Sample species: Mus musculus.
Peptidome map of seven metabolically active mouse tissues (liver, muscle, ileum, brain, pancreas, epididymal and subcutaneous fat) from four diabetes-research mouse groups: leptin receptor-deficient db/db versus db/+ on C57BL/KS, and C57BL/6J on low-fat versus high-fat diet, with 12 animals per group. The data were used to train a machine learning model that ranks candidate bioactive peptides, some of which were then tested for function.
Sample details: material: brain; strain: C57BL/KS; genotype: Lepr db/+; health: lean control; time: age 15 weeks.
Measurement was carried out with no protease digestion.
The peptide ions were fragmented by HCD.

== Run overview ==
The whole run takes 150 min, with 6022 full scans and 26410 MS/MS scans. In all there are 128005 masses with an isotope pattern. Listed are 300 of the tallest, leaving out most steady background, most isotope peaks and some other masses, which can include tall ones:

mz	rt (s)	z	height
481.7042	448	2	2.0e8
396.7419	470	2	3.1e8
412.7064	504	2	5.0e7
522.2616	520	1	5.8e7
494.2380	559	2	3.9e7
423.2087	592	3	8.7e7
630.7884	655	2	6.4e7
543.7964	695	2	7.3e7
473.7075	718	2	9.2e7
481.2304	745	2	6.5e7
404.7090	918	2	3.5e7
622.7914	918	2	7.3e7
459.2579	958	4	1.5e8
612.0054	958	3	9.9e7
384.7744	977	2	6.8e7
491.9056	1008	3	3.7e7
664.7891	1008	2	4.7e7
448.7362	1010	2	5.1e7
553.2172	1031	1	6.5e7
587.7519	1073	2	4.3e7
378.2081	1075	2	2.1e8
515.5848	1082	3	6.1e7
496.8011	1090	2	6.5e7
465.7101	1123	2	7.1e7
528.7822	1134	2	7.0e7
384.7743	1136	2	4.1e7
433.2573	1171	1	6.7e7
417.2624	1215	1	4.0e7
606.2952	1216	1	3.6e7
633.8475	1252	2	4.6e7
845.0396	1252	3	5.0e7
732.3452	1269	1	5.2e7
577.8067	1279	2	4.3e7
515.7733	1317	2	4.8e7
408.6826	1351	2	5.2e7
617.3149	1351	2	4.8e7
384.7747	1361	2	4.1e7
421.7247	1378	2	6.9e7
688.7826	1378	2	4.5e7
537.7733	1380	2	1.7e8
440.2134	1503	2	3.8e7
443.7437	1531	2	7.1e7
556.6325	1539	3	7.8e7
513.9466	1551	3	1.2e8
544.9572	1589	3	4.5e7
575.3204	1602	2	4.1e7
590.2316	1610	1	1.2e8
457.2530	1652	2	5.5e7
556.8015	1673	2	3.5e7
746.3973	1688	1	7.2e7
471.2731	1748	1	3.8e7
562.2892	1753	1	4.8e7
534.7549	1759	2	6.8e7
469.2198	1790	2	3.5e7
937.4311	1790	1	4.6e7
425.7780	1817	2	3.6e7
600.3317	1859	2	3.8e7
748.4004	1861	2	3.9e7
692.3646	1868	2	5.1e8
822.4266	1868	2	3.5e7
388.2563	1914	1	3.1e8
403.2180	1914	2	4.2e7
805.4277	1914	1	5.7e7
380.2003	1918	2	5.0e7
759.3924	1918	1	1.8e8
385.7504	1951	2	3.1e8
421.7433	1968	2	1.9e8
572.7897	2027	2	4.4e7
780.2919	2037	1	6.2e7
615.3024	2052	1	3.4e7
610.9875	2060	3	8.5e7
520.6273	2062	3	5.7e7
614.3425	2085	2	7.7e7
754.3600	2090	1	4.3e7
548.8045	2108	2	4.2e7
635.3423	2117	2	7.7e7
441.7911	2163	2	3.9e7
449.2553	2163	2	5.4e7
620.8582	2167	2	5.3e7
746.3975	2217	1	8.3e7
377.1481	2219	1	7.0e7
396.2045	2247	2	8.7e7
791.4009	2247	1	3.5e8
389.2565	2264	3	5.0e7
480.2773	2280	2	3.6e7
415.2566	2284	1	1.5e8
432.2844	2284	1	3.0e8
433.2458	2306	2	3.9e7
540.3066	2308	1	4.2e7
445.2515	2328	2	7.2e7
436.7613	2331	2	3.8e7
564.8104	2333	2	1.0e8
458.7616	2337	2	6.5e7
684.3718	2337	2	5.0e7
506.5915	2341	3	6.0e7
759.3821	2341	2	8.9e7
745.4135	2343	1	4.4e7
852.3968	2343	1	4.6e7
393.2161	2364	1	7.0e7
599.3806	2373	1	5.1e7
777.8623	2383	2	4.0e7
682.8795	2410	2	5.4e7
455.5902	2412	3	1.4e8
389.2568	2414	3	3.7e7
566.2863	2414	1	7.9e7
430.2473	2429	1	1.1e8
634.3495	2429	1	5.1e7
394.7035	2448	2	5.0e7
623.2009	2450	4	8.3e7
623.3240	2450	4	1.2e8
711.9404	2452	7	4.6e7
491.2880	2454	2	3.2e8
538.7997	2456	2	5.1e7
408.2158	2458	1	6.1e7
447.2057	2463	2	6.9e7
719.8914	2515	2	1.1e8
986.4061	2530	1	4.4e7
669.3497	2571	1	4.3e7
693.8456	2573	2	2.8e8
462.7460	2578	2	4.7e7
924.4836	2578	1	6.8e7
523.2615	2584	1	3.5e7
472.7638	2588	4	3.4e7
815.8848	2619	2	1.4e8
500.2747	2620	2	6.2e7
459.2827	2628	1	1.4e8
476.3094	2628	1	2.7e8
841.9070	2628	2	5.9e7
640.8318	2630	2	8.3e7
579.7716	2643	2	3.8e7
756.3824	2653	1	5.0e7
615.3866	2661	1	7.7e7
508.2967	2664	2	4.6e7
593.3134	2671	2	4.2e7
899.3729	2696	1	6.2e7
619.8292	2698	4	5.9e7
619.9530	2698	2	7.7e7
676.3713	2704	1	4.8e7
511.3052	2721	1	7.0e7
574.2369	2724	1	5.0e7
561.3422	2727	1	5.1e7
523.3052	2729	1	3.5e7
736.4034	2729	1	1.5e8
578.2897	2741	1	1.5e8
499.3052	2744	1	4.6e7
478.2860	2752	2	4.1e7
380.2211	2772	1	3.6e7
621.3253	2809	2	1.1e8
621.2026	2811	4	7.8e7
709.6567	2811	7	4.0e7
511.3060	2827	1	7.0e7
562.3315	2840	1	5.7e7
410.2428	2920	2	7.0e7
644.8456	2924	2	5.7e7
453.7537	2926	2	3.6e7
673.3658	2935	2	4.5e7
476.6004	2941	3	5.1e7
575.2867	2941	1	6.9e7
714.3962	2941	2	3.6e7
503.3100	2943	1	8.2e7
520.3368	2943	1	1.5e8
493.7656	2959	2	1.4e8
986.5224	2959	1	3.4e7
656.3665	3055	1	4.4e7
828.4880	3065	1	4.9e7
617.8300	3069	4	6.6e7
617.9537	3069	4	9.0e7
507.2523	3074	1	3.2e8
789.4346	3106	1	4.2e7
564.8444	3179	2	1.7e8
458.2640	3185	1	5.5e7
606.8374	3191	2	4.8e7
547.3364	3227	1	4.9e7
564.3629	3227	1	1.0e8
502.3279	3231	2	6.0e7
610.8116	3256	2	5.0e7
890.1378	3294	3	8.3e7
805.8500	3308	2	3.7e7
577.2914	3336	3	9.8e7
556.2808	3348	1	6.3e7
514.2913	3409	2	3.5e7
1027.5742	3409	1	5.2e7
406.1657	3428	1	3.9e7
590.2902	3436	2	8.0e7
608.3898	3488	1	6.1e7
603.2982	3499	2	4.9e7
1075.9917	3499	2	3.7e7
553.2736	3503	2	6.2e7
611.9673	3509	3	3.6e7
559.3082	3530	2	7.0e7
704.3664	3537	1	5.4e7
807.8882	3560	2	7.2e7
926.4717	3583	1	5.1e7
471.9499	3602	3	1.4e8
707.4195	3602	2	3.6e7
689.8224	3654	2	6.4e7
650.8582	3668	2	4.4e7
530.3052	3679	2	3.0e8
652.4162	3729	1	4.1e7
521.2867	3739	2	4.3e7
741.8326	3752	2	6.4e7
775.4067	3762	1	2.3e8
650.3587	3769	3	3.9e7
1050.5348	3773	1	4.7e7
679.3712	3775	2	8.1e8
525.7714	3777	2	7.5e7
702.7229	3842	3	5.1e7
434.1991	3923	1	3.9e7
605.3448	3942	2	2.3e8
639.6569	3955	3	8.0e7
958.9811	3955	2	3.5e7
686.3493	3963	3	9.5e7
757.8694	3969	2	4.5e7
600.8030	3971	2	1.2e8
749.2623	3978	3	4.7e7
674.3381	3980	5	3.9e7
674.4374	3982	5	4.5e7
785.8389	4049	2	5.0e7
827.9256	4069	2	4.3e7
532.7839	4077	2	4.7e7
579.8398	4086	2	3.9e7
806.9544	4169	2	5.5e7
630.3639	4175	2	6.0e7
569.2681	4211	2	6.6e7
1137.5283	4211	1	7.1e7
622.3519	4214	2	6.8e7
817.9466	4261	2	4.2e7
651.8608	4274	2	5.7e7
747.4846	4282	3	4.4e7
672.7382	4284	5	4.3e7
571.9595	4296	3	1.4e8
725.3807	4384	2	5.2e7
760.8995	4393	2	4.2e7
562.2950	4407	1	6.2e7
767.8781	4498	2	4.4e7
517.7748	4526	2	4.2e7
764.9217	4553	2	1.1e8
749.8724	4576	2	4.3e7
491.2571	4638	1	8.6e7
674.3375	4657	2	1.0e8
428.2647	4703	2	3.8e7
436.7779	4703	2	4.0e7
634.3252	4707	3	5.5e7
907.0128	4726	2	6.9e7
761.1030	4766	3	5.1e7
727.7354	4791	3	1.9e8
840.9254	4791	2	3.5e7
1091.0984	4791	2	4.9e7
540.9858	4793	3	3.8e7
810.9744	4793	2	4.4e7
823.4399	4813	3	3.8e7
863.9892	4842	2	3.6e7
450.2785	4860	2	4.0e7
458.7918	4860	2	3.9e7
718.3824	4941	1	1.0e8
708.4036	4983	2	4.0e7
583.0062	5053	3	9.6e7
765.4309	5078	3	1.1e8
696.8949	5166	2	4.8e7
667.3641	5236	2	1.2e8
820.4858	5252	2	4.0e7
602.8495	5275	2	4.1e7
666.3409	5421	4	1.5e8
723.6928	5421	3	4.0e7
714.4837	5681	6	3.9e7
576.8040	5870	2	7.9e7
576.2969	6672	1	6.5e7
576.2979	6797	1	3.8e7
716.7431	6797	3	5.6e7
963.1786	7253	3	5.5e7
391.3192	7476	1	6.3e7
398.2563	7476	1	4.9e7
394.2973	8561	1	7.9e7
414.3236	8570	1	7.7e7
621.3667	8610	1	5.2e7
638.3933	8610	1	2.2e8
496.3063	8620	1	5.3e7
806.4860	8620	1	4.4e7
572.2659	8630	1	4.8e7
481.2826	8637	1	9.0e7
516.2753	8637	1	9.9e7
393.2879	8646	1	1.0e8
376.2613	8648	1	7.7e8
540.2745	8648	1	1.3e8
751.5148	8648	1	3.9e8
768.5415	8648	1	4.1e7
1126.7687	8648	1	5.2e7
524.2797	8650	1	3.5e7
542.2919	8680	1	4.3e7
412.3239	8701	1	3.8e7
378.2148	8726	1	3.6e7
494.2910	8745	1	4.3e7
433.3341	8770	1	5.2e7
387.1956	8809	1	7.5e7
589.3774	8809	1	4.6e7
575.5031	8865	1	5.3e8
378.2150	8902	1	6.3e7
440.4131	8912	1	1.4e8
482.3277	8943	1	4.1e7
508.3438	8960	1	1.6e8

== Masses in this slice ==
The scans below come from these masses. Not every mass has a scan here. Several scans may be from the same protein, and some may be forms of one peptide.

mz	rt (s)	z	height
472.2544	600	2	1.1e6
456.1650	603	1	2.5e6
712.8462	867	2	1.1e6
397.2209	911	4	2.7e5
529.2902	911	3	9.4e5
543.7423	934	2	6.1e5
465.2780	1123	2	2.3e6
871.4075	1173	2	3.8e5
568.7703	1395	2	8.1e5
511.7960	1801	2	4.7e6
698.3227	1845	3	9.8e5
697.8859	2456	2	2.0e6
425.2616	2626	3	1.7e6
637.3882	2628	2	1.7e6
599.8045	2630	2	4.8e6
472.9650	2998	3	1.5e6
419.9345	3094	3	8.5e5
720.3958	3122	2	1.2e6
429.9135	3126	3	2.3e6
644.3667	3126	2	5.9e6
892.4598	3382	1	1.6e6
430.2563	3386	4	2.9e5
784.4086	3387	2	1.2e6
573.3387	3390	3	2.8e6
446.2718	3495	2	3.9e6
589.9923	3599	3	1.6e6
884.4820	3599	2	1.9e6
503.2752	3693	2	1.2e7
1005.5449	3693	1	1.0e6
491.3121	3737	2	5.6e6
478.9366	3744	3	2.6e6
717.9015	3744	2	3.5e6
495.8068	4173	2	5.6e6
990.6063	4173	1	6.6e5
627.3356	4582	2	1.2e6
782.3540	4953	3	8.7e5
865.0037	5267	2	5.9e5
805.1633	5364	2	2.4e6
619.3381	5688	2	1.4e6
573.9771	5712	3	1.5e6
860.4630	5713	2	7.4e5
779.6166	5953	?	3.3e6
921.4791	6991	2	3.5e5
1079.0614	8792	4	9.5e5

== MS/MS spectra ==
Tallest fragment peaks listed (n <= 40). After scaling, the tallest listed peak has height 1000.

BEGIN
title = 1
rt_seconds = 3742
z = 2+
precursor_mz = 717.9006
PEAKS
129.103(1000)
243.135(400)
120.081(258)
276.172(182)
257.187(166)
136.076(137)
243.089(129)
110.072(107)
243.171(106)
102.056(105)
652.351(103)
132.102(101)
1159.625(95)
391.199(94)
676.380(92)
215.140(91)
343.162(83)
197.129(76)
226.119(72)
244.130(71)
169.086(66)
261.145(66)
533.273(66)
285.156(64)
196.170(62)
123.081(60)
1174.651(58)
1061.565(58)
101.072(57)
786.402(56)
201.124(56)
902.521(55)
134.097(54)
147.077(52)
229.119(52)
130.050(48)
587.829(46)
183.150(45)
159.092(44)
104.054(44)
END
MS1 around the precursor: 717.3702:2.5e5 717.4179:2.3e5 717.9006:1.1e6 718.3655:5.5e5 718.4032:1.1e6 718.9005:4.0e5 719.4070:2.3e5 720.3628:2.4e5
Peak assignments: {"imm(E)": 102.056, "imm(F)": 120.081, "y(1)+": 132.102, "y(2)-H2O+": 243.135, "y(2)+": 261.145, "b(2)+": 276.172, "b(3)+": 391.199, "b(5)+": 533.273, "b(11)++": 587.829, "b(12)++": 652.351, "y(8)+": 902.521, "b(10)+": 1061.565, "y(11)+": 1159.625, "b(11)+": 1174.651}
Putative IDs:
  FKDAASVDKVLEL [99%]

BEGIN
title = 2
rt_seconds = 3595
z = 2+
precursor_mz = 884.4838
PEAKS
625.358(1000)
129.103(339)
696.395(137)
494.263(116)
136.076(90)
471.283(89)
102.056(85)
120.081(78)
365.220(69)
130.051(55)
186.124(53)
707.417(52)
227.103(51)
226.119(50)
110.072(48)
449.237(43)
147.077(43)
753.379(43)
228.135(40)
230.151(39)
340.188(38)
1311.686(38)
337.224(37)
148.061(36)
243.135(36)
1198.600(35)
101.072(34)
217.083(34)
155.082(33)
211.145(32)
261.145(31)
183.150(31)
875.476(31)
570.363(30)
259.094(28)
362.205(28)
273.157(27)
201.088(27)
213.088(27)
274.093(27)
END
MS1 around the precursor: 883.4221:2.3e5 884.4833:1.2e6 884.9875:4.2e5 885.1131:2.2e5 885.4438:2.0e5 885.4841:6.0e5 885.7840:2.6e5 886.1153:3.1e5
Peak assignments: {"y(1)-H2O+": 102.056, "imm(Y)": 136.076, "b(2)+": 228.135, "y(4)+": 362.205, "y(5)+": 449.237, "b(5)+": 570.363, "prec-H2O++": 875.476, "y(12)+": 1198.600, "y(13)+": 1311.686}
Putative IDs:
  LNTKLDLSSLAYSGKGT [90%]

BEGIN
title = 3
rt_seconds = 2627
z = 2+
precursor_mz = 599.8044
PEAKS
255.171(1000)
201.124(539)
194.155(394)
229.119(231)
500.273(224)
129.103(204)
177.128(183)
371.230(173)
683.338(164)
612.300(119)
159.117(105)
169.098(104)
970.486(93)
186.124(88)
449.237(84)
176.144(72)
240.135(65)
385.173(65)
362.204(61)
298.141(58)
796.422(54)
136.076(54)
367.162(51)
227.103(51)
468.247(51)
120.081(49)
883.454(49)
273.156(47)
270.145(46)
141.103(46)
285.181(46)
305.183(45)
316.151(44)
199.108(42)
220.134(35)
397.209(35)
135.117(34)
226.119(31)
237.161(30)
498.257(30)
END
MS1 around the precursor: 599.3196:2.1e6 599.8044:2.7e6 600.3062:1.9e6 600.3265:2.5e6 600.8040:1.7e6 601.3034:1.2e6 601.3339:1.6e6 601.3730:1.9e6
Peak assignments: {"imm(Y)": 136.076, "a(2)+": 201.124, "b(2)+": 229.119, "internal-SGK": 273.156, "b(3)-H2O+": 298.141, "y(3)+": 305.183, "b(3)+": 316.151, "y(4)+": 362.204, "b(4)-H2O+": 385.173, "y(5)+": 449.237, "b(5)-H2O+": 498.257, "y(6)+": 612.300, "y(7)+": 683.338, "y(8)+": 796.422, "y(9)+": 883.454, "y(10)+": 970.486}
Putative IDs:
  DLSSLAYSGKGT [99%]

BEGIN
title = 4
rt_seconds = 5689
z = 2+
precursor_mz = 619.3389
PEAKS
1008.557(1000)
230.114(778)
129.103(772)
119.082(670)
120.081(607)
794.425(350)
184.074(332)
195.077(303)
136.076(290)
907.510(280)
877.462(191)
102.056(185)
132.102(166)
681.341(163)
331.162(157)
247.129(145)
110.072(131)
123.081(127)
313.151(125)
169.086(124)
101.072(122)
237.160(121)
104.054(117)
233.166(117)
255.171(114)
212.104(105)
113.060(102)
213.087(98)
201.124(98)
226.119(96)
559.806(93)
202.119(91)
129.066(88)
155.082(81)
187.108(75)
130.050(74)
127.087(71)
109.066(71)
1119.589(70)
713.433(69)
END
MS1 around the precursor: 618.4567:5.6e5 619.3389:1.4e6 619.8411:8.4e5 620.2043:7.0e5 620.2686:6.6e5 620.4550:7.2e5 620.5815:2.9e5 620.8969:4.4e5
Peak assignments: {"imm(Q)": 101.072, "imm(M)": 104.054, "imm(F)": 120.081, "y(1)+": 132.102, "a(2)+": 202.119, "b(2)-H2O+": 212.104, "b(2)-NH3+": 213.087, "b(2)+": 230.114, "y(2)+": 247.129, "b(3)-H2O+": 313.151, "b(3)+": 331.162, "y(9)-H2O++": 559.806, "y(5)+": 681.341, "b(6)+": 713.433, "y(6)+": 794.425, "y(7)+": 907.510, "y(8)+": 1008.557, "y(9)-NH3+": 1119.589}
Putative IDs:
  TQTILRMFDL [99%]

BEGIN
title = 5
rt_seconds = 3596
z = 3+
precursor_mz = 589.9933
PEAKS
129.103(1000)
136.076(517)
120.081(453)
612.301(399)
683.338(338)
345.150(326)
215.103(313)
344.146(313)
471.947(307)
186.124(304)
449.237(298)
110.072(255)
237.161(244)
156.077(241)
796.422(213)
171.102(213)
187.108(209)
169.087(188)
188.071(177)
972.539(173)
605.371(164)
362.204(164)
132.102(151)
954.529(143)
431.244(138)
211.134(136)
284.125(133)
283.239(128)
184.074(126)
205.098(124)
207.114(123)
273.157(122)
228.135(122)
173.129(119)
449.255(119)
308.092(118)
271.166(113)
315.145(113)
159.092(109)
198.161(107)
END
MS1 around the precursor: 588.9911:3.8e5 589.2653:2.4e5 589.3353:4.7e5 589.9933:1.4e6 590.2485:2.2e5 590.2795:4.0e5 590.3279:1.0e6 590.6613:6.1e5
The same neutral mass as scan 2, in a different charge state and at about the same time. Recurring here: that scan's b(2)+, y(4)+ and y(5)+.
Peak assignments: {"imm(Y)": 136.076, "b(2)+": 228.135, "internal-SGK": 273.157, "y(4)+": 362.204, "y(5)+": 449.237, "y(6)+": 612.301, "y(7)+": 683.338, "y(8)+": 796.422, "b(9)-H2O+": 954.529, "b(9)+": 972.539}
Putative IDs:
  LNTKLDLSSLAYSGKGT [90%]

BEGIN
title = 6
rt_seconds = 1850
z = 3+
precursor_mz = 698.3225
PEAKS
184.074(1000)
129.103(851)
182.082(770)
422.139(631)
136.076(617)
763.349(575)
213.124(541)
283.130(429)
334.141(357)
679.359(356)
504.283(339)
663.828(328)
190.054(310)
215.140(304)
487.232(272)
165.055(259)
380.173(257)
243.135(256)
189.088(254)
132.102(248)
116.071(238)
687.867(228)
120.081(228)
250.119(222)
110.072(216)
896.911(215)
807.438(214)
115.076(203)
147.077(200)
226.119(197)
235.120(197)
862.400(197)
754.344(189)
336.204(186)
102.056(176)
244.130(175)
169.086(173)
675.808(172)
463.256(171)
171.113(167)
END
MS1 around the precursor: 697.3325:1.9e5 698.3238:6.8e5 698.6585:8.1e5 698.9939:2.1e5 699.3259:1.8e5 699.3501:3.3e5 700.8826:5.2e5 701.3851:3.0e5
Peak assignments: {"imm(E)": 102.056, "imm(Y)": 136.076, "y(1)+": 182.082, "internal-AGP": 226.119, "y(2)+": 283.130, "b(16)-H2O++": 754.344, "b(16)++": 763.349, "b(18)++": 862.400, "b(19)-H2O++": 896.911}
Putative IDs:
  (+42.01)-ADKEAGGGDAGPRETAPTSTY [60%]

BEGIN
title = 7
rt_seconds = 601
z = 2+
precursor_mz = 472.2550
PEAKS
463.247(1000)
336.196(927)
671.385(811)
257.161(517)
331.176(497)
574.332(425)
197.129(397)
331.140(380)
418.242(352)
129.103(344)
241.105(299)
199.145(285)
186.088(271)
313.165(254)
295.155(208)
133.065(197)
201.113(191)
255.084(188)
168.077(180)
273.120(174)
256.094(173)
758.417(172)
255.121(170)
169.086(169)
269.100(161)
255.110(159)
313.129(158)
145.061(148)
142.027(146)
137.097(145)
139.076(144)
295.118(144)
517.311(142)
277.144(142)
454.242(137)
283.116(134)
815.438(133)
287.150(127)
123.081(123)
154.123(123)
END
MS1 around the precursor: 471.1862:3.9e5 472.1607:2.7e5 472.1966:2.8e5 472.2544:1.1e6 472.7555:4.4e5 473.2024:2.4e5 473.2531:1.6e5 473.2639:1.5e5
Peak assignments: {"y(2)-H2O+": 145.061, "b(2)-H2O+": 168.077, "b(2)+": 186.088, "internal-VV": 199.145, "b(3)-H2O+": 255.110, "b(3)-NH3+": 256.094, "b(3)+": 273.120, "y(7)++": 336.196, "y(4)+": 418.242, "prec-H2O++": 463.247, "y(5)+": 517.311, "y(6)+": 574.332, "y(7)+": 671.385, "y(8)+": 758.417, "y(9)+": 815.438}
Putative IDs:
  QGSPGVVRGS [99%]

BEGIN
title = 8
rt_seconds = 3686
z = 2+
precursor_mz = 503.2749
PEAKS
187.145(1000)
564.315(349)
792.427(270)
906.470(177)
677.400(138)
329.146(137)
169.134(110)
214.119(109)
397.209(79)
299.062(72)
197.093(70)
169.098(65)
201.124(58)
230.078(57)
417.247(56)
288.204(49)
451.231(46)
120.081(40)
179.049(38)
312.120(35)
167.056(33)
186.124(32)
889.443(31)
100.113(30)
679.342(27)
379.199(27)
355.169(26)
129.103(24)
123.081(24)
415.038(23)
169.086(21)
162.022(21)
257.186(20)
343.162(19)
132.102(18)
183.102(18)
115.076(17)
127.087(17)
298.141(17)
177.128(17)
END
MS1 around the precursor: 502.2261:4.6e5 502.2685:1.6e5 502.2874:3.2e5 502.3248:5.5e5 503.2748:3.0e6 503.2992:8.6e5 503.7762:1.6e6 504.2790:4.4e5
Peak assignments: {"imm(F)": 120.081, "y(1)+": 132.102, "a(2)+": 186.124, "b(2)-NH3+": 197.093, "b(2)+": 214.119, "internal-ND": 230.078, "y(2)+": 288.204, "b(3)-NH3+": 312.120, "b(3)+": 329.146, "internal-NDI": 343.162, "y(3)+": 417.247, "y(4)+": 564.315, "y(5)+": 677.400, "y(6)+": 792.427, "y(7)-NH3+": 889.443, "y(7)+": 906.470}
Putative IDs:
  VNDIFERI [99%]

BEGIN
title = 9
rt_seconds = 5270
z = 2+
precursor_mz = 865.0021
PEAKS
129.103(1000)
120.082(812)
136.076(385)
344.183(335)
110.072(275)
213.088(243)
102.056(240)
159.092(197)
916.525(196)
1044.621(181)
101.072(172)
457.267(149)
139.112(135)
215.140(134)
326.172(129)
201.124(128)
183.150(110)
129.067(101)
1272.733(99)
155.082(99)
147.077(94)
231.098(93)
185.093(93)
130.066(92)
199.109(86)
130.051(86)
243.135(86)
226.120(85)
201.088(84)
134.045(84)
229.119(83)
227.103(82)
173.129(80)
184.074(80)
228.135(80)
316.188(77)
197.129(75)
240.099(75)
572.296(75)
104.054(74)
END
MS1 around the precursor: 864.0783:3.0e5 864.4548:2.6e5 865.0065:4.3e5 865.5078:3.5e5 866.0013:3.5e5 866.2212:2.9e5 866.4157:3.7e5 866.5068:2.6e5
Peak assignments: {"imm(Q)": 101.072, "a(1)+": 102.056, "y(1)-H2O+": 129.067, "b(1)+": 130.051, "y(1)+": 147.077, "b(2)-H2O+": 213.088, "y(2)-H2O+": 228.135, "y(2)-NH3+": 229.119, "b(2)+": 231.098, "a(3)+": 316.188, "b(3)-H2O+": 326.172, "b(3)+": 344.183, "b(4)+": 457.267, "b(5)+": 572.296, "y(8)+": 916.525, "y(9)+": 1044.621, "y(11)+": 1272.733}
Putative IDs:
  (+42.01)-STLLDIKSSVLRQVQ [99%]

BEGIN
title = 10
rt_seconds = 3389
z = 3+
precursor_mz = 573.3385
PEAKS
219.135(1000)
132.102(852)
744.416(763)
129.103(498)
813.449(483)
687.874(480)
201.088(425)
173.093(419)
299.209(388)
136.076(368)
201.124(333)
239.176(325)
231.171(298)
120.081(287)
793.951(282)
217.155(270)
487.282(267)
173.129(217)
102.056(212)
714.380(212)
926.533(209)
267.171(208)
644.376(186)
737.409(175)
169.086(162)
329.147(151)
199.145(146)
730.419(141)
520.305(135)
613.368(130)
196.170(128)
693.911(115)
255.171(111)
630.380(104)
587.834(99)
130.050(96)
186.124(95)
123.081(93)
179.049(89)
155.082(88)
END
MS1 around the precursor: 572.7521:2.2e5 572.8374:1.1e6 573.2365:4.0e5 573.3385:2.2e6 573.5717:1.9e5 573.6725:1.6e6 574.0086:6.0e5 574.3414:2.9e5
Peak assignments: {"imm(E)": 102.056, "y(1)+": 132.102, "imm(Y)": 136.076, "a(2)+": 173.093, "b(2)+": 201.088, "y(2)+": 231.171, "internal-GKL": 299.209, "b(4)+": 329.147, "b(12)++": 687.874, "b(13)++": 744.416, "b(14)++": 793.951}
Putative IDs:
  AEAGKLYRKDLEIVL [90%]

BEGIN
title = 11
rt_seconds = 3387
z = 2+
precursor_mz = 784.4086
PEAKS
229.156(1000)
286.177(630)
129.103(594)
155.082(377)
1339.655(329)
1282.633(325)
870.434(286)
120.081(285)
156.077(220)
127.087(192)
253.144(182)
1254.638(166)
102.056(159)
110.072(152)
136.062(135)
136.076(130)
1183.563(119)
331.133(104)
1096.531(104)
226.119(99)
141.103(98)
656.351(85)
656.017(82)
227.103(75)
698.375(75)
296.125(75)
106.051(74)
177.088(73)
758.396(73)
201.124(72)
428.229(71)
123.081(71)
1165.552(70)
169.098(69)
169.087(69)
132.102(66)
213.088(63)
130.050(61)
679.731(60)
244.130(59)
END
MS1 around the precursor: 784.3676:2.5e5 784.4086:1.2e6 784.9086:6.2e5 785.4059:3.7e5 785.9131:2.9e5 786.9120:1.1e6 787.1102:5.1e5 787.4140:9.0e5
Peak assignments: {"imm(E)": 102.056, "internal-GP-CO": 127.087, "y(1)+": 132.102, "internal-GP": 155.082, "internal-SVG-H2O": 226.119, "internal-EP": 227.103, "y(2)+": 229.156, "internal-SVG": 244.130, "y(3)+": 286.177, "y(7)+": 698.375, "b(8)+": 870.434, "b(10)+": 1096.531, "b(11)-H2O+": 1165.552, "b(11)+": 1183.563, "a(12)+": 1254.638, "b(12)+": 1282.633, "b(13)+": 1339.655}
Putative IDs:
  RVGGLEEEPESVGPL [90%]

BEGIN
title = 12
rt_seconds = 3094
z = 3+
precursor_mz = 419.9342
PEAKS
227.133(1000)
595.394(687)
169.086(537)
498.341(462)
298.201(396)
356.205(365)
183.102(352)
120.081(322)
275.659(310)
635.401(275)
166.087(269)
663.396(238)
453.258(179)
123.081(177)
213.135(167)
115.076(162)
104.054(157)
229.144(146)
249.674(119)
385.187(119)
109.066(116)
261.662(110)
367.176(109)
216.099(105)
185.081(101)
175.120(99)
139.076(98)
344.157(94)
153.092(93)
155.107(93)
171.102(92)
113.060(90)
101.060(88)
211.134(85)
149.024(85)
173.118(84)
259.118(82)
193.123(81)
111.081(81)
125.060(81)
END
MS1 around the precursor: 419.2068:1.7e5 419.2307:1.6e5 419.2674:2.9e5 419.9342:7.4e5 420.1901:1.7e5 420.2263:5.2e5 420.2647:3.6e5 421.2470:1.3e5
Peak assignments: {"y(1)+": 175.120, "b(5)++": 227.133, "y(4)++": 249.674, "b(6)++": 275.659, "y(5)++": 298.201, "b(4)+": 356.205, "b(5)+": 453.258, "y(4)+": 498.341, "y(5)+": 595.394, "a(7)+": 635.401, "b(7)+": 663.396}
Putative IDs:
  ARGAPPLPPILR [99%]

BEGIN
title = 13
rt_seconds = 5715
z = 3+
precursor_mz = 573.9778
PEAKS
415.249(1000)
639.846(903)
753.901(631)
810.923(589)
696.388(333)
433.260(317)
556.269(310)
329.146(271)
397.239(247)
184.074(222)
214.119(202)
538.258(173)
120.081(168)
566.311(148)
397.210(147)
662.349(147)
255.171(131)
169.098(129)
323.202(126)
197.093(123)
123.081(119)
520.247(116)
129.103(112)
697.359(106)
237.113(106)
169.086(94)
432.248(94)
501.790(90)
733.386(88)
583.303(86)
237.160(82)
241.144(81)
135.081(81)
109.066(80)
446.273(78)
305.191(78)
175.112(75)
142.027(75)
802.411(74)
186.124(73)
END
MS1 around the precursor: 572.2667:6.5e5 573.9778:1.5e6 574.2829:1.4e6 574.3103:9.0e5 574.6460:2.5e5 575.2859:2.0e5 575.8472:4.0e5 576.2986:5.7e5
Peak assignments: {"imm(F)": 120.081, "a(2)+": 186.124, "b(2)-NH3+": 197.093, "b(2)+": 214.119, "b(3)+": 329.146, "y(4)+": 446.273, "y(9)++": 501.790, "y(10)++": 566.311, "y(11)++": 639.846, "y(6)+": 662.349, "y(12)++": 696.388, "y(7)+": 733.386, "y(13)++": 753.901, "y(14)-NH3++": 802.411, "y(14)++": 810.923}
Putative IDs:
  VNDIFERIASEASRL [99%]

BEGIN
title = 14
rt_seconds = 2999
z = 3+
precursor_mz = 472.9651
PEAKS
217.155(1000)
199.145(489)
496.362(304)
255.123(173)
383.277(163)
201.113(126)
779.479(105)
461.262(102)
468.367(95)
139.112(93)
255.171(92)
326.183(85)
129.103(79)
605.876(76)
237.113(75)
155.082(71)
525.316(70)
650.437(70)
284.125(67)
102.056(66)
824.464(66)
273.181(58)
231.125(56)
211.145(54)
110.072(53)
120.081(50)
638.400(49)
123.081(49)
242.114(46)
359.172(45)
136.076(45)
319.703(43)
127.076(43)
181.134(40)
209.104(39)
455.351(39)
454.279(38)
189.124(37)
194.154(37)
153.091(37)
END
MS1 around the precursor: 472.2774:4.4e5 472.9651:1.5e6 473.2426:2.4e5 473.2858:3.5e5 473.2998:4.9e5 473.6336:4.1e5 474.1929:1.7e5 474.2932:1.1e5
Peak assignments: {"imm(E)": 102.056, "imm(H)": 110.072, "y(2)+": 189.124, "internal-PGE": 284.125, "y(6)++": 319.703, "y(3)+": 326.183, "b(3)+": 383.277, "y(4)+": 454.279, "y(9)++": 461.262, "a(4)+": 468.367, "b(4)+": 496.362, "y(5)+": 525.316, "b(11)-H2O++": 605.876, "y(6)+": 638.400, "b(6)+": 650.437, "b(7)+": 779.479, "y(8)+": 824.464}
Putative IDs:
  RLLLPGELAKHAV [99%]

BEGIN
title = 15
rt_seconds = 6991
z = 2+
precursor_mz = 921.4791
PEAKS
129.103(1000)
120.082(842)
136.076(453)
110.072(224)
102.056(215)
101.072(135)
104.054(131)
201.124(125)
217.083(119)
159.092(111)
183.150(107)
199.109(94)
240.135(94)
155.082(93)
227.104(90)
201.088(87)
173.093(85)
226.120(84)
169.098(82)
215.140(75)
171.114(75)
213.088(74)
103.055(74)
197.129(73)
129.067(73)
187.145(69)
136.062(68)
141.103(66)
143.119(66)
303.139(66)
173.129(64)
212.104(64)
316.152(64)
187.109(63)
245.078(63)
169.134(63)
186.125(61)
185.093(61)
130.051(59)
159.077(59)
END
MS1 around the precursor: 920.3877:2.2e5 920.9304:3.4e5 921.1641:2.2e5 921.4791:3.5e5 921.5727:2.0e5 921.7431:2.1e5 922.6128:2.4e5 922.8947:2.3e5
Peak assignments: none made
Putative IDs: unidentified

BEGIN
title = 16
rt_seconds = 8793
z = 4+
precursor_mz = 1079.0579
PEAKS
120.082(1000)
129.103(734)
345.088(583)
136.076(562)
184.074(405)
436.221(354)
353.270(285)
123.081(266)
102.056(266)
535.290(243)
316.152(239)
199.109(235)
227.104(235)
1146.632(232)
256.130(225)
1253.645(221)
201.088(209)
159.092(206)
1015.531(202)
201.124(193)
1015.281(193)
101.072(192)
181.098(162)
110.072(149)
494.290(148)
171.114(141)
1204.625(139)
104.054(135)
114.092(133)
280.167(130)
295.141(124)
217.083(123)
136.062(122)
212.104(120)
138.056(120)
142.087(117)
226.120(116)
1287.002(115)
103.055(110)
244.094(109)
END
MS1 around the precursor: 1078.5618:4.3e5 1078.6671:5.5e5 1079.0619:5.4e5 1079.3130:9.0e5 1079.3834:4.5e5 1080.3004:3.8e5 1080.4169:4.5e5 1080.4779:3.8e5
Peak assignments: none made
Putative IDs: no peptide assigned

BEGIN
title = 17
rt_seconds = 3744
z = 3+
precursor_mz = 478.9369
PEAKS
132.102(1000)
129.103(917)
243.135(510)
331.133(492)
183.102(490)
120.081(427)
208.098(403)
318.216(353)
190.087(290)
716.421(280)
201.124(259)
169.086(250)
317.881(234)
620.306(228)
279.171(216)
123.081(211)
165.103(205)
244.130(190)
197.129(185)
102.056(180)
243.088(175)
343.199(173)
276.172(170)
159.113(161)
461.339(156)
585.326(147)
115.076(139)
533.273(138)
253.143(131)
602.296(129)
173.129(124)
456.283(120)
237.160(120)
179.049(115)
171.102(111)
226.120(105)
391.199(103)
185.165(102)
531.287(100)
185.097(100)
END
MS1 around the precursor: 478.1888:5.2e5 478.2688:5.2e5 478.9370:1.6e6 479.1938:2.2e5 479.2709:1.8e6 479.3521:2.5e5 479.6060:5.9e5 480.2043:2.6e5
Same neutral mass as scan 1, at another charge and at about the same time. Shared peaks include that scan's b(2)+, b(3)+, b(5)+ and y(1)+.
Peak assignments: {"imm(E)": 102.056, "imm(F)": 120.081, "y(1)+": 132.102, "y(2)-H2O+": 243.135, "b(2)+": 276.172, "internal-VDK": 343.199, "b(3)+": 391.199, "internal-DKVL": 456.283, "b(10)++": 531.287, "b(5)+": 533.273, "b(6)-H2O+": 602.296, "b(6)+": 620.306, "y(6)+": 716.421}
Putative IDs:
  FKDAASVDKVLEL [99%]

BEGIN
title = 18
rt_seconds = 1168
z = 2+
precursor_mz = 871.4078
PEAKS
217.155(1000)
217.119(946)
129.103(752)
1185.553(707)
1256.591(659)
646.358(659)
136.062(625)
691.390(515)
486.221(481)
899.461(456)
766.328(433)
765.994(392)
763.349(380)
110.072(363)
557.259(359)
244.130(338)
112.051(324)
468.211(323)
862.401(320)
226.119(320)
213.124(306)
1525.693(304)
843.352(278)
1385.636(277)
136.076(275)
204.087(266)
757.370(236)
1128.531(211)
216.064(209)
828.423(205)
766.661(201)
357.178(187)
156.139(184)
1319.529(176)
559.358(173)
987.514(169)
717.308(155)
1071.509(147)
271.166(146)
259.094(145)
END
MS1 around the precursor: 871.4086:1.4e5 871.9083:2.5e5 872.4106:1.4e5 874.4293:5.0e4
Peak assignments: {"y(2)+": 217.119, "internal-AGP": 226.119, "internal-DK": 244.130, "b(3)+": 357.178, "b(4)-H2O+": 468.211, "b(4)+": 486.221, "b(5)+": 557.259, "y(16)++": 757.370, "b(16)++": 763.349, "y(8)+": 828.423, "b(9)+": 843.352, "prec-H2O++": 862.401, "y(9)+": 899.461, "y(11)+": 1071.509, "y(12)+": 1128.531, "y(13)+": 1185.553, "y(14)+": 1256.591, "y(15)+": 1385.636, "b(16)+": 1525.693}
Putative IDs:
  (+42.01)-ADKEAGGGDAGPRETAPT [99%]

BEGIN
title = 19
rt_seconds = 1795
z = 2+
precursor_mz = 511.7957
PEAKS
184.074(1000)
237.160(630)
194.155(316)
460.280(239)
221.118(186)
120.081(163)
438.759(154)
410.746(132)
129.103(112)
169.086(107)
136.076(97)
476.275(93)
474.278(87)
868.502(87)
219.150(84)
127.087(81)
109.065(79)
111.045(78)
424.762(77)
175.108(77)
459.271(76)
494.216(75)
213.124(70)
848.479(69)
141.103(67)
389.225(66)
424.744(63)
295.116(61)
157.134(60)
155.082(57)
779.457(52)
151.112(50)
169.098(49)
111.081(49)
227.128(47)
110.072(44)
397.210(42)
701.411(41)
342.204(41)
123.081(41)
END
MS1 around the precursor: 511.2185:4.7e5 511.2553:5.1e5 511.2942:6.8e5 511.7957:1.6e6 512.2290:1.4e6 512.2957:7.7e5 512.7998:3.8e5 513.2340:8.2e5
Peak assignments: none made
Putative IDs: unknown

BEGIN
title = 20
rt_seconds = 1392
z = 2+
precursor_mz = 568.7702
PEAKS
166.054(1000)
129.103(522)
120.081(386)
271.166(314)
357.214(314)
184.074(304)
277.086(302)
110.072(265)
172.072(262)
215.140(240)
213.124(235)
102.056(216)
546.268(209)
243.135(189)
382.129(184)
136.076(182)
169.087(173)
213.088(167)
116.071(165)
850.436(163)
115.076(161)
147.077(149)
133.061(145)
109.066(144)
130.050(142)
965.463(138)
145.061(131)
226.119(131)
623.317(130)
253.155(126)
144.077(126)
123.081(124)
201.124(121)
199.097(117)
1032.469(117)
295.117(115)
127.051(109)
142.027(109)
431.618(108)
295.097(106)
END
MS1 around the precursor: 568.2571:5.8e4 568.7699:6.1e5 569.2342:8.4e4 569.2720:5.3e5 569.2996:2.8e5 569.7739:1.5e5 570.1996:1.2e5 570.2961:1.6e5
Peak assignments: {"imm(E)": 102.056, "a(2)+": 144.077, "y(1)+": 166.054, "b(2)+": 172.072, "y(2)-H2O+": 277.086, "y(2)+": 295.097, "y(3)+": 382.129, "y(8)+": 850.436, "y(9)+": 965.463}
Putative IDs:
  NGDGKLGLSEM(+15.99) [99%]

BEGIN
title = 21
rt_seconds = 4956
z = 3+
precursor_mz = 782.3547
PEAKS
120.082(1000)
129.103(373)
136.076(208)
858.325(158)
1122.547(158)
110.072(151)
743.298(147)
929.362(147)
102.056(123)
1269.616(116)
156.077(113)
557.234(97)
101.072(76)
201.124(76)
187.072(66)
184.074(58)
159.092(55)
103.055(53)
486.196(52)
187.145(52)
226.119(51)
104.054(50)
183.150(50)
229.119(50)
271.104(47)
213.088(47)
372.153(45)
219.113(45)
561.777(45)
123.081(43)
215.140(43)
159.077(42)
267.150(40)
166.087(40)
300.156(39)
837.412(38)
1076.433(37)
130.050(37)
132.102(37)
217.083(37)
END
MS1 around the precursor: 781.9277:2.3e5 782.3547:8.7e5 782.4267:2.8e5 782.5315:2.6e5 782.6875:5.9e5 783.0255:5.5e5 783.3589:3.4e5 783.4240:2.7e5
Peak assignments: {"imm(E)": 102.056, "imm(H)": 110.072, "imm(F)": 120.082, "y(1)+": 156.077, "a(2)+": 159.077, "b(2)+": 187.072, "internal-SL": 201.124, "internal-ES": 217.083, "internal-FA": 219.113, "internal-DI": 229.119, "y(2)+": 271.104, "b(3)+": 300.156, "y(3)+": 372.153, "y(4)+": 486.196, "y(5)+": 557.234, "b(11)++": 561.777, "y(7)+": 743.298, "b(8)+": 837.412, "y(8)+": 858.325, "y(9)+": 929.362, "y(10)+": 1076.433, "b(11)+": 1122.547, "b(12)+": 1269.616}
Putative IDs:
  ADILAHESLGDFFADGEANTDH [99%]

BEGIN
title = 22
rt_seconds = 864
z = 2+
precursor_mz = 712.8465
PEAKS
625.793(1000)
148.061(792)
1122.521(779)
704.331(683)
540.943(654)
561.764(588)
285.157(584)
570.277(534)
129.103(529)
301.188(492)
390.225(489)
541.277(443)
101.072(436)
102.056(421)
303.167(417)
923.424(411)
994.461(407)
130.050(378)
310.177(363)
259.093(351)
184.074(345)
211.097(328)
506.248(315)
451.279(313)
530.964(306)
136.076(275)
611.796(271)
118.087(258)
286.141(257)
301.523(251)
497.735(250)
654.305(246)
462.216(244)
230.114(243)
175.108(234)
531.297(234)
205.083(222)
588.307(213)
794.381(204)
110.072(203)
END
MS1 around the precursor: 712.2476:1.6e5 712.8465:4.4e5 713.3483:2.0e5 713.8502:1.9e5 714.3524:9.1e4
Peak assignments: {"imm(Q)": 101.072, "imm(E)": 102.056, "y(1)+": 118.087, "y(2)+": 175.108, "y(3)-H2O+": 285.157, "y(3)-NH3+": 286.141, "y(3)+": 303.167, "b(8)++": 462.216, "b(9)++": 497.735, "b(10)++": 561.764, "b(11)++": 625.793, "b(12)++": 654.305, "prec-NH3++": 704.331, "b(7)+": 794.381, "b(8)+": 923.424, "b(9)+": 994.461, "b(10)+": 1122.521}
Putative IDs:
  PPRQGEEEAQQGV [99%]

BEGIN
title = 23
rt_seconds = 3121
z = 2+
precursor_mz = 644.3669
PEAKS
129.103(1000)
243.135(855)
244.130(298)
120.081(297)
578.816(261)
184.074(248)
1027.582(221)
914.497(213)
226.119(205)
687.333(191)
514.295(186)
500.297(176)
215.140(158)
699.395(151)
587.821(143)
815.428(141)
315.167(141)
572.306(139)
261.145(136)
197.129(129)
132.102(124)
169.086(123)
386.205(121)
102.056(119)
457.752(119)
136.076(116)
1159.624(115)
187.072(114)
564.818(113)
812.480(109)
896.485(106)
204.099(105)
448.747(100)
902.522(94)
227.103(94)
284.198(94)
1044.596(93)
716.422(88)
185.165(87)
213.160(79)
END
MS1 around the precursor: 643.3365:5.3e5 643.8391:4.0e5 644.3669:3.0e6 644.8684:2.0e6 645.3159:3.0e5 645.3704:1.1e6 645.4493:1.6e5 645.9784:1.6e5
Relative to scan 1, the neutral mass is about 147.07 Da lighter. Recurring here: that scan's y(1)+, y(2)+, y(8)+ and y(11)+. Shifted by that mass, divided by the ion's charge: scan 1's b(3)+ to 244.130 (b(2)+ here), b(5)+ to 386.205 (b(4)+ here), b(10)+ to 914.497 (b(9)+ here), b(11)+ to 1027.582 (b(10)+ here), b(11)++ to 514.295 (b(10)++ here).
Peak assignments: {"imm(E)": 102.056, "y(1)+": 132.102, "internal-VL-CO": 185.165, "internal-DA": 187.072, "internal-VL": 213.160, "b(2)-H2O+": 226.119, "b(2)-NH3+": 227.103, "y(2)-H2O+": 243.135, "b(2)+": 244.130, "y(2)+": 261.145, "b(3)+": 315.167, "b(4)+": 386.205, "b(9)-H2O++": 448.747, "b(9)++": 457.752, "b(10)++": 514.295, "b(6)+": 572.306, "b(11)++": 578.816, "b(7)+": 687.333, "y(6)-NH3+": 699.395, "y(6)+": 716.422, "b(8)+": 815.428, "b(9)-H2O+": 896.485, "y(8)+": 902.522, "b(9)+": 914.497, "b(10)+": 1027.582, "y(10)+": 1044.596, "y(11)+": 1159.624}
Putative IDs:
  KDAASVDKVLEL [99%]

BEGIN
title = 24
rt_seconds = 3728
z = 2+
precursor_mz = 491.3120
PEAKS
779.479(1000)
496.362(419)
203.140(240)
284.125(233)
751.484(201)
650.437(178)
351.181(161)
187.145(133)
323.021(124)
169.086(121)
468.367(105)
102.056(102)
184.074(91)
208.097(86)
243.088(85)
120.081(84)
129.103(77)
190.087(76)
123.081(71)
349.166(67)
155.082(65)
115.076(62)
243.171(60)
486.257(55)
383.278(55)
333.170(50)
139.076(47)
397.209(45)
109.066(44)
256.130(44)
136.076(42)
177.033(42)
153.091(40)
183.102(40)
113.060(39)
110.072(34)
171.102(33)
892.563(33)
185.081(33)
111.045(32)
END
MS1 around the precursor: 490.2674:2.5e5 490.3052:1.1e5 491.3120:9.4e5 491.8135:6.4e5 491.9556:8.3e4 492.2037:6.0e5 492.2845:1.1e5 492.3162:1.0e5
Compared with scan 14, this peptide measures about 435.26 Da lighter. The peaks in common include that scan's b(3)+, b(4)+, b(6)+ and b(7)+. Moved by the same mass: scan 14's y(6)+ to 203.140 (y(2)+ here).
Peak assignments: {"imm(E)": 102.056, "internal-PG": 155.082, "y(2)+": 203.140, "internal-PGE": 284.125, "b(3)+": 383.278, "internal-LPGE": 397.209, "a(4)+": 468.367, "y(5)+": 486.257, "b(4)+": 496.362, "b(6)+": 650.437, "a(7)+": 751.484, "b(7)+": 779.479, "b(8)+": 892.563}
Putative IDs:
  RLLLPGELA [98%]

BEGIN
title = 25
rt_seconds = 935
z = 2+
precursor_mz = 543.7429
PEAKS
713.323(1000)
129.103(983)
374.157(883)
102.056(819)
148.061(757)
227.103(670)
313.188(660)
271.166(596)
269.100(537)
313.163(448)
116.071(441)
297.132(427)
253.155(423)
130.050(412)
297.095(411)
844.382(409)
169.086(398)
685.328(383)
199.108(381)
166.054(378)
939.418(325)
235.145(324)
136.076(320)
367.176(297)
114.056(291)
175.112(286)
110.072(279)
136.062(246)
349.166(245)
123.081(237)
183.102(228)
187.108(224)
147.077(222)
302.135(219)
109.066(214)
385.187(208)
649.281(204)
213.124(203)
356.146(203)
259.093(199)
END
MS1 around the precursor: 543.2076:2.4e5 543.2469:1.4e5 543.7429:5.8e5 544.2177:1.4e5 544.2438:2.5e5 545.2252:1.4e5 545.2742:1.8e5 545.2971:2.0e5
Peak assignments: {"imm(E)": 102.056, "b(1)+": 114.056, "y(1)-H2O+": 130.050, "y(1)+": 148.061, "y(2)-H2O+": 259.093, "y(3)-H2O+": 356.146, "y(3)+": 374.157, "a(7)+": 685.328, "b(7)+": 713.323, "y(8)+": 844.382, "b(9)+": 939.418}
Putative IDs:
  (+42.01)-AEGGRAEPEE [90%]

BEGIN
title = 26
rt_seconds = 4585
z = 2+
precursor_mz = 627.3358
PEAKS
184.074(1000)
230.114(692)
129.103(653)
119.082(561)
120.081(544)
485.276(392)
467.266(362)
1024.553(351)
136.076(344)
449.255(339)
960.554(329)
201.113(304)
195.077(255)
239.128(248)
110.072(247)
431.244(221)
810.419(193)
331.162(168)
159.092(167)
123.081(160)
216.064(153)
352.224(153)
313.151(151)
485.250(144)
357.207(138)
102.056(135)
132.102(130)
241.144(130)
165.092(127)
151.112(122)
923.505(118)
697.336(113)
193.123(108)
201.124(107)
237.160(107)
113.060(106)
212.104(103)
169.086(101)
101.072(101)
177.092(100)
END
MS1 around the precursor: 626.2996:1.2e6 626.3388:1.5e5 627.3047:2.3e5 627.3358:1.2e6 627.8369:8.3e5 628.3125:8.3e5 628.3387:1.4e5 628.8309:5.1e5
Against scan 4, the neutral mass is about 15.99 Da heavier. Shared peaks include scan 4's b(2)+, b(3)+ and y(1)+. Moved by the same mass: scan 4's y(5)+ to 697.336, y(6)+ to 810.419, y(7)+ to 923.505, y(8)+ to 1024.553.
Peak assignments: {"imm(Q)": 101.072, "imm(F)": 120.081, "y(1)+": 132.102, "b(2)-H2O+": 212.104, "b(2)+": 230.114, "b(3)-H2O+": 313.151, "b(3)+": 331.162, "y(5)+": 697.336, "y(6)+": 810.419, "y(7)+": 923.505, "y(8)-CH4SO+": 960.554, "y(8)+": 1024.553}
Putative IDs:
  TQTILRM(+15.99)FDL [99%]

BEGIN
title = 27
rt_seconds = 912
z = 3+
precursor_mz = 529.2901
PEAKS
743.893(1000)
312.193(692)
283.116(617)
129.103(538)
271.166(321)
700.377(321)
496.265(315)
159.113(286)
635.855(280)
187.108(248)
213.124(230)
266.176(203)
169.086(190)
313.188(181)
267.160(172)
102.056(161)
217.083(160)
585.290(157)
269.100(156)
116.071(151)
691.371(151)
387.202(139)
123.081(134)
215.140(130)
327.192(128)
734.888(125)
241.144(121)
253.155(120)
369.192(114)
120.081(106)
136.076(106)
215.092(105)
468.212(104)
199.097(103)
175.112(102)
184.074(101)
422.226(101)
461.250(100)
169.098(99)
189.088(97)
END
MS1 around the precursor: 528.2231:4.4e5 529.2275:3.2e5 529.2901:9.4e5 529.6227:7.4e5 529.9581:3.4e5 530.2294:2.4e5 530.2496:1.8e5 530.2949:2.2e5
Peak assignments: {"imm(E)": 102.056, "y(1)-H2O+": 129.103, "imm(Y)": 136.076, "a(2)+": 159.113, "b(2)-H2O+": 169.098, "b(2)+": 187.108, "y(4)+": 422.226, "y(14)+++": 496.265, "y(5)+": 585.290, "y(12)++": 635.855, "y(13)-H2O++": 691.371, "y(13)++": 700.377, "y(14)-H2O++": 734.888, "y(14)++": 743.893}
Putative IDs:
  VSEGTKAVTKYTSSK [90%]

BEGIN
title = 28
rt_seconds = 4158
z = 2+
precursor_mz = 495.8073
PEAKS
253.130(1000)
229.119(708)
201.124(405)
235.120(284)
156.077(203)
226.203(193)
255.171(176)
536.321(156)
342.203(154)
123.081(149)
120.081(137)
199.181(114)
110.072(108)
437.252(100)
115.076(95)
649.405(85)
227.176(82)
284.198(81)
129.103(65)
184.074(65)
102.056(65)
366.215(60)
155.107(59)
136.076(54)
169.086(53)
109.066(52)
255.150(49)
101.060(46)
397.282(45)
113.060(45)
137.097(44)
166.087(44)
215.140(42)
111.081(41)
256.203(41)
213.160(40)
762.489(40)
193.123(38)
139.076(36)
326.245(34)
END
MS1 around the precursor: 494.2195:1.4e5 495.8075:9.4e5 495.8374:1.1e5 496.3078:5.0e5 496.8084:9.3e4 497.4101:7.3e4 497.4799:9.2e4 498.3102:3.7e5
Peak assignments: {"imm(E)": 102.056, "imm(H)": 110.072, "y(1)+": 156.077, "internal-IL-CO": 199.181, "a(2)+": 201.124, "internal-LV": 213.160, "internal-IL": 227.176, "b(2)+": 229.119, "y(2)-H2O+": 235.120, "y(2)+": 253.130, "internal-LVA": 284.198, "internal-ILV": 326.245, "b(3)+": 342.203, "y(3)+": 366.215, "internal-ILVA": 397.282, "y(4)+": 437.252, "y(5)+": 536.321, "y(6)+": 649.405, "y(7)+": 762.489}
Putative IDs:
  VEILVALPH [99%]

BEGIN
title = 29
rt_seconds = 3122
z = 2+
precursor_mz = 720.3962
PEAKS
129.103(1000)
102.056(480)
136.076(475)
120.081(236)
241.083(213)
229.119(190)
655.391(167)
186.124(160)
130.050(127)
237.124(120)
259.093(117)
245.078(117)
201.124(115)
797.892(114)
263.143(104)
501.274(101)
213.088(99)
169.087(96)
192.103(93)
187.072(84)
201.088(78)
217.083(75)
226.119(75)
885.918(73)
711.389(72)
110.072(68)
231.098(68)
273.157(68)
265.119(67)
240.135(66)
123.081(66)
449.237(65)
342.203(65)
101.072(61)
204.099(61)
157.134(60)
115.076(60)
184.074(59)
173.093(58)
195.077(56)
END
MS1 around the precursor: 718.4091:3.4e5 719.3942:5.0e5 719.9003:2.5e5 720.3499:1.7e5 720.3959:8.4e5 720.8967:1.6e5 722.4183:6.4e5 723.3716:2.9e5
Peak assignments: none made
Putative IDs: not identified

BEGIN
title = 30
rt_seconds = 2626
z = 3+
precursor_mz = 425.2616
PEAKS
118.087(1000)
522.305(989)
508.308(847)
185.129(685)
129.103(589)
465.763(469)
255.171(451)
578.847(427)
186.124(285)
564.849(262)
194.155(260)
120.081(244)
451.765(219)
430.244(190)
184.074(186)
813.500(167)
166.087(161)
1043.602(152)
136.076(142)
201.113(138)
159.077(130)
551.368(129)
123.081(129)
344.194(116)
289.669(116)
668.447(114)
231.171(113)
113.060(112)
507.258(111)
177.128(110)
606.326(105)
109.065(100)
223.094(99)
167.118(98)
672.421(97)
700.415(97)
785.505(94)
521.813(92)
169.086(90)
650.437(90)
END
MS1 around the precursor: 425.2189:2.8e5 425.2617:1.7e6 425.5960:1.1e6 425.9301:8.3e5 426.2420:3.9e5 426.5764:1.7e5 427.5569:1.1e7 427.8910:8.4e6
Peak assignments: {"y(1)+": 118.087, "imm(Y)": 136.076, "b(2)+": 159.077, "internal-AI": 185.129, "internal-GK": 186.124, "y(2)+": 231.171, "b(4)+": 344.194, "b(8)++": 430.244, "b(9)++": 465.763, "b(5)+": 507.258, "b(10)++": 522.305, "internal-PRAIL": 551.368, "b(11)++": 578.847, "b(6)+": 606.326, "y(6)+": 668.447, "b(10)+": 1043.602}
Putative IDs:
  TGGKYVPRAILV [99%]

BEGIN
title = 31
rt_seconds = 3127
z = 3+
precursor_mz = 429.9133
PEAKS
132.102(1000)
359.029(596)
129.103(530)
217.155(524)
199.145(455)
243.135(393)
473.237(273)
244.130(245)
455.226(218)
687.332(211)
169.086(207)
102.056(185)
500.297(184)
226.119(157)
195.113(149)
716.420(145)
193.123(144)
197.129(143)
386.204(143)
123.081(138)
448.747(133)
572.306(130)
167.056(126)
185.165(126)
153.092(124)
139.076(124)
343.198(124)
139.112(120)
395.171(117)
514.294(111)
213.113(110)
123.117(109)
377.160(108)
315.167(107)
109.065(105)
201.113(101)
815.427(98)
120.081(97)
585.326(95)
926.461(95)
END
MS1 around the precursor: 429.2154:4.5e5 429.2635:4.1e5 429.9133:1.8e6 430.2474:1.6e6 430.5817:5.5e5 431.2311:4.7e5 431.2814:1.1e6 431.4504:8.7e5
Same neutral mass as scan 23, at another charge and at about the same time. Recurring here: that scan's b(3)+, b(4)+, b(6)+, b(7)+, b(8)+, b(10)++, y(1)+ and y(6)+.
Peak assignments: {"imm(E)": 102.056, "y(1)+": 132.102, "b(2)-H2O+": 226.119, "y(2)-H2O+": 243.135, "b(2)+": 244.130, "b(3)+": 315.167, "internal-VDK": 343.198, "b(4)+": 386.204, "b(9)-H2O++": 448.747, "b(5)-H2O+": 455.226, "b(5)+": 473.237, "b(10)++": 514.294, "b(6)+": 572.306, "b(7)+": 687.332, "y(6)+": 716.420, "b(8)+": 815.427}
Putative IDs:
  KDAASVDKVLEL [99%]

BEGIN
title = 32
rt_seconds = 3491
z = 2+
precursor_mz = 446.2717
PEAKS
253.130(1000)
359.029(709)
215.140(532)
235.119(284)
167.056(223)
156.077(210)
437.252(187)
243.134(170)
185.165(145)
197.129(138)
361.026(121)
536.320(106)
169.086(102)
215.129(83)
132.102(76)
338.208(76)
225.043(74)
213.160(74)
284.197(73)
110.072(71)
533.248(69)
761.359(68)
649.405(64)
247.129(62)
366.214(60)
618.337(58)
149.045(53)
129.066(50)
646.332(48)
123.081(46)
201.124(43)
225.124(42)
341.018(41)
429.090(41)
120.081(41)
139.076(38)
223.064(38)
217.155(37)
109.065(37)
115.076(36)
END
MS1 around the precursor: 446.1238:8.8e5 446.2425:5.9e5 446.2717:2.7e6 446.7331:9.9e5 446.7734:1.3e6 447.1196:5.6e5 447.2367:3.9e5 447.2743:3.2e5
Against scan 28, this peptide measures about 99.07 Da lighter. The peaks in common include that scan's y(1)+, y(2)+, y(3)+, y(4)+, y(5)+ and y(6)+. Moved by the same mass: that scan's b(3)+ to 243.134 (b(2)+ here).
Peak assignments: {"imm(H)": 110.072, "y(1)+": 156.077, "internal-LV-CO": 185.165, "internal-LV": 213.160, "a(2)+": 215.140, "b(2)-H2O+": 225.124, "y(2)-H2O+": 235.119, "b(2)+": 243.134, "y(2)+": 253.130, "internal-LVA": 284.197, "b(3)-H2O+": 338.208, "y(3)+": 366.214, "y(4)+": 437.252, "y(5)+": 536.320, "y(6)+": 649.405}
Putative IDs:
  EILVALPH [98%]

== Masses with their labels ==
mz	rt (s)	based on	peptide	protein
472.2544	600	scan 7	QGSPGVVRGS	Rln3
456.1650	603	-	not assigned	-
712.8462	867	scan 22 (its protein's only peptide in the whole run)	PPRQGEEEAQQGV	Aurkaip1 (rests on one peptide)
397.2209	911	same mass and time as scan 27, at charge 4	VSEGTKAVTKYTSSK	H2bu2 (or a close relative)
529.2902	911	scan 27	VSEGTKAVTKYTSSK	H2bu2 (or a close relative)
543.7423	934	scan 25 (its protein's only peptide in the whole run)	(+42.01)-AEGGRAEPEE	Ubxn2b (rests on one peptide)
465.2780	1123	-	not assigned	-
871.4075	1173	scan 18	(+42.01)-ADKEAGGGDAGPRETAPT	Hspa12a
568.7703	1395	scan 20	NGDGKLGLSEM(+15.99)	Calb2
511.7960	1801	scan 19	not assigned	-
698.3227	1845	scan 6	(+42.01)-ADKEAGGGDAGPRETAPTSTY (uncertain)	Hspa12a, if the peptide is right
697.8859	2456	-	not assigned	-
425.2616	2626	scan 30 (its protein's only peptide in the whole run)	TGGKYVPRAILV	Tubb5 (rests on one peptide)
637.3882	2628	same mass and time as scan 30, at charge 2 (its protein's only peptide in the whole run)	TGGKYVPRAILV	Tubb5 (rests on one peptide)
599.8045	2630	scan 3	DLSSLAYSGKGT	Fxn
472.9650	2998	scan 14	RLLLPGELAKHAV	H2bu2 (or a close relative)
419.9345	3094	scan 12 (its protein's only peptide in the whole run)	ARGAPPLPPILR	Wipf2 (rests on one peptide)
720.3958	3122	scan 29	not assigned	-
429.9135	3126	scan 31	KDAASVDKVLEL	Hnrnpdl
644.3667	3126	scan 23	KDAASVDKVLEL	Hnrnpdl
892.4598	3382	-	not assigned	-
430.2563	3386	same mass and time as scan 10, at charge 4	AEAGKLYRKDLEIVL	Calb2
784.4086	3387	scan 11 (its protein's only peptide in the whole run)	RVGGLEEEPESVGPL	Aplp2 (rests on one peptide)
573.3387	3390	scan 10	AEAGKLYRKDLEIVL	Calb2
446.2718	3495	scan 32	EILVALPH	Sh3gl2 (or a close relative)
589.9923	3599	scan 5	LNTKLDLSSLAYSGKGT	Fxn
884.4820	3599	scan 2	LNTKLDLSSLAYSGKGT	Fxn
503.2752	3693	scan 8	VNDIFERI	H2bu2 (or a close relative)
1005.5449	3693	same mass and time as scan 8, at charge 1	VNDIFERI	H2bu2 (or a close relative)
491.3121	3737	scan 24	RLLLPGELA	H2bu2 (or a close relative)
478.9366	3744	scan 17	FKDAASVDKVLEL	Hnrnpdl
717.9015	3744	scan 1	FKDAASVDKVLEL	Hnrnpdl
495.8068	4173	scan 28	VEILVALPH	Sh3gl2
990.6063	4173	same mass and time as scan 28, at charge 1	VEILVALPH	Sh3gl2
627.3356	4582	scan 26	TQTILRM(+15.99)FDL	Calb2
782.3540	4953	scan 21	ADILAHESLGDFFADGEANTDH	Rln3
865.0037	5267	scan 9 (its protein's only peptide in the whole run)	(+42.01)-STLLDIKSSVLRQVQ	Baiap3 (rests on one peptide)
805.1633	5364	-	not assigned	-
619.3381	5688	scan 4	TQTILRMFDL	Calb2
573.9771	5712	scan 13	VNDIFERIASEASRL	H2bu2 (or a close relative)
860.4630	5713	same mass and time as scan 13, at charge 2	VNDIFERIASEASRL	H2bu2 (or a close relative)
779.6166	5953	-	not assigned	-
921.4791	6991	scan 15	not assigned	-
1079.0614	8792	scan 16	not assigned	-

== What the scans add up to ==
- Scans 1, 17, 23 and 31: 2 peptides of Heterogeneous nuclear ribonucleoprotein D-like (Hnrnpdl, Q9Z130). These scans cover residues 77-89 of its 301 residues.
- Scans 2, 3 and 5: 2 peptides of Frataxin, mitochondrial (Fxn, O35943). These scans cover residues 191-207 of its 207 residues.
- Scans 4, 10, 20 and 26: 3 peptides of Calretinin (Calb2, Q08331). These scans cover residues 156-176 and 251-265 of its 271 residues.
- Scans 7 and 21: 2 peptides of Relaxin-3 (Rln3, Q8CHK2). These scans cover residues 54-75 and 107-116 of its 141 residues.
- Scans 8, 13, 14, 24 and 27: 5 peptides of H2B.U histone 2 (H2bu2, Q9D2U9). These scans cover residues 67-81 and 100-126 of its 126 residues. Each could also come from a close relative.
- Scans 28 and 32: 2 peptides of Endophilin-A1 (Sh3gl2, Q62420). These scans cover residues 344-352 of its 352 residues. 1 of the peptides could also come from a close relative.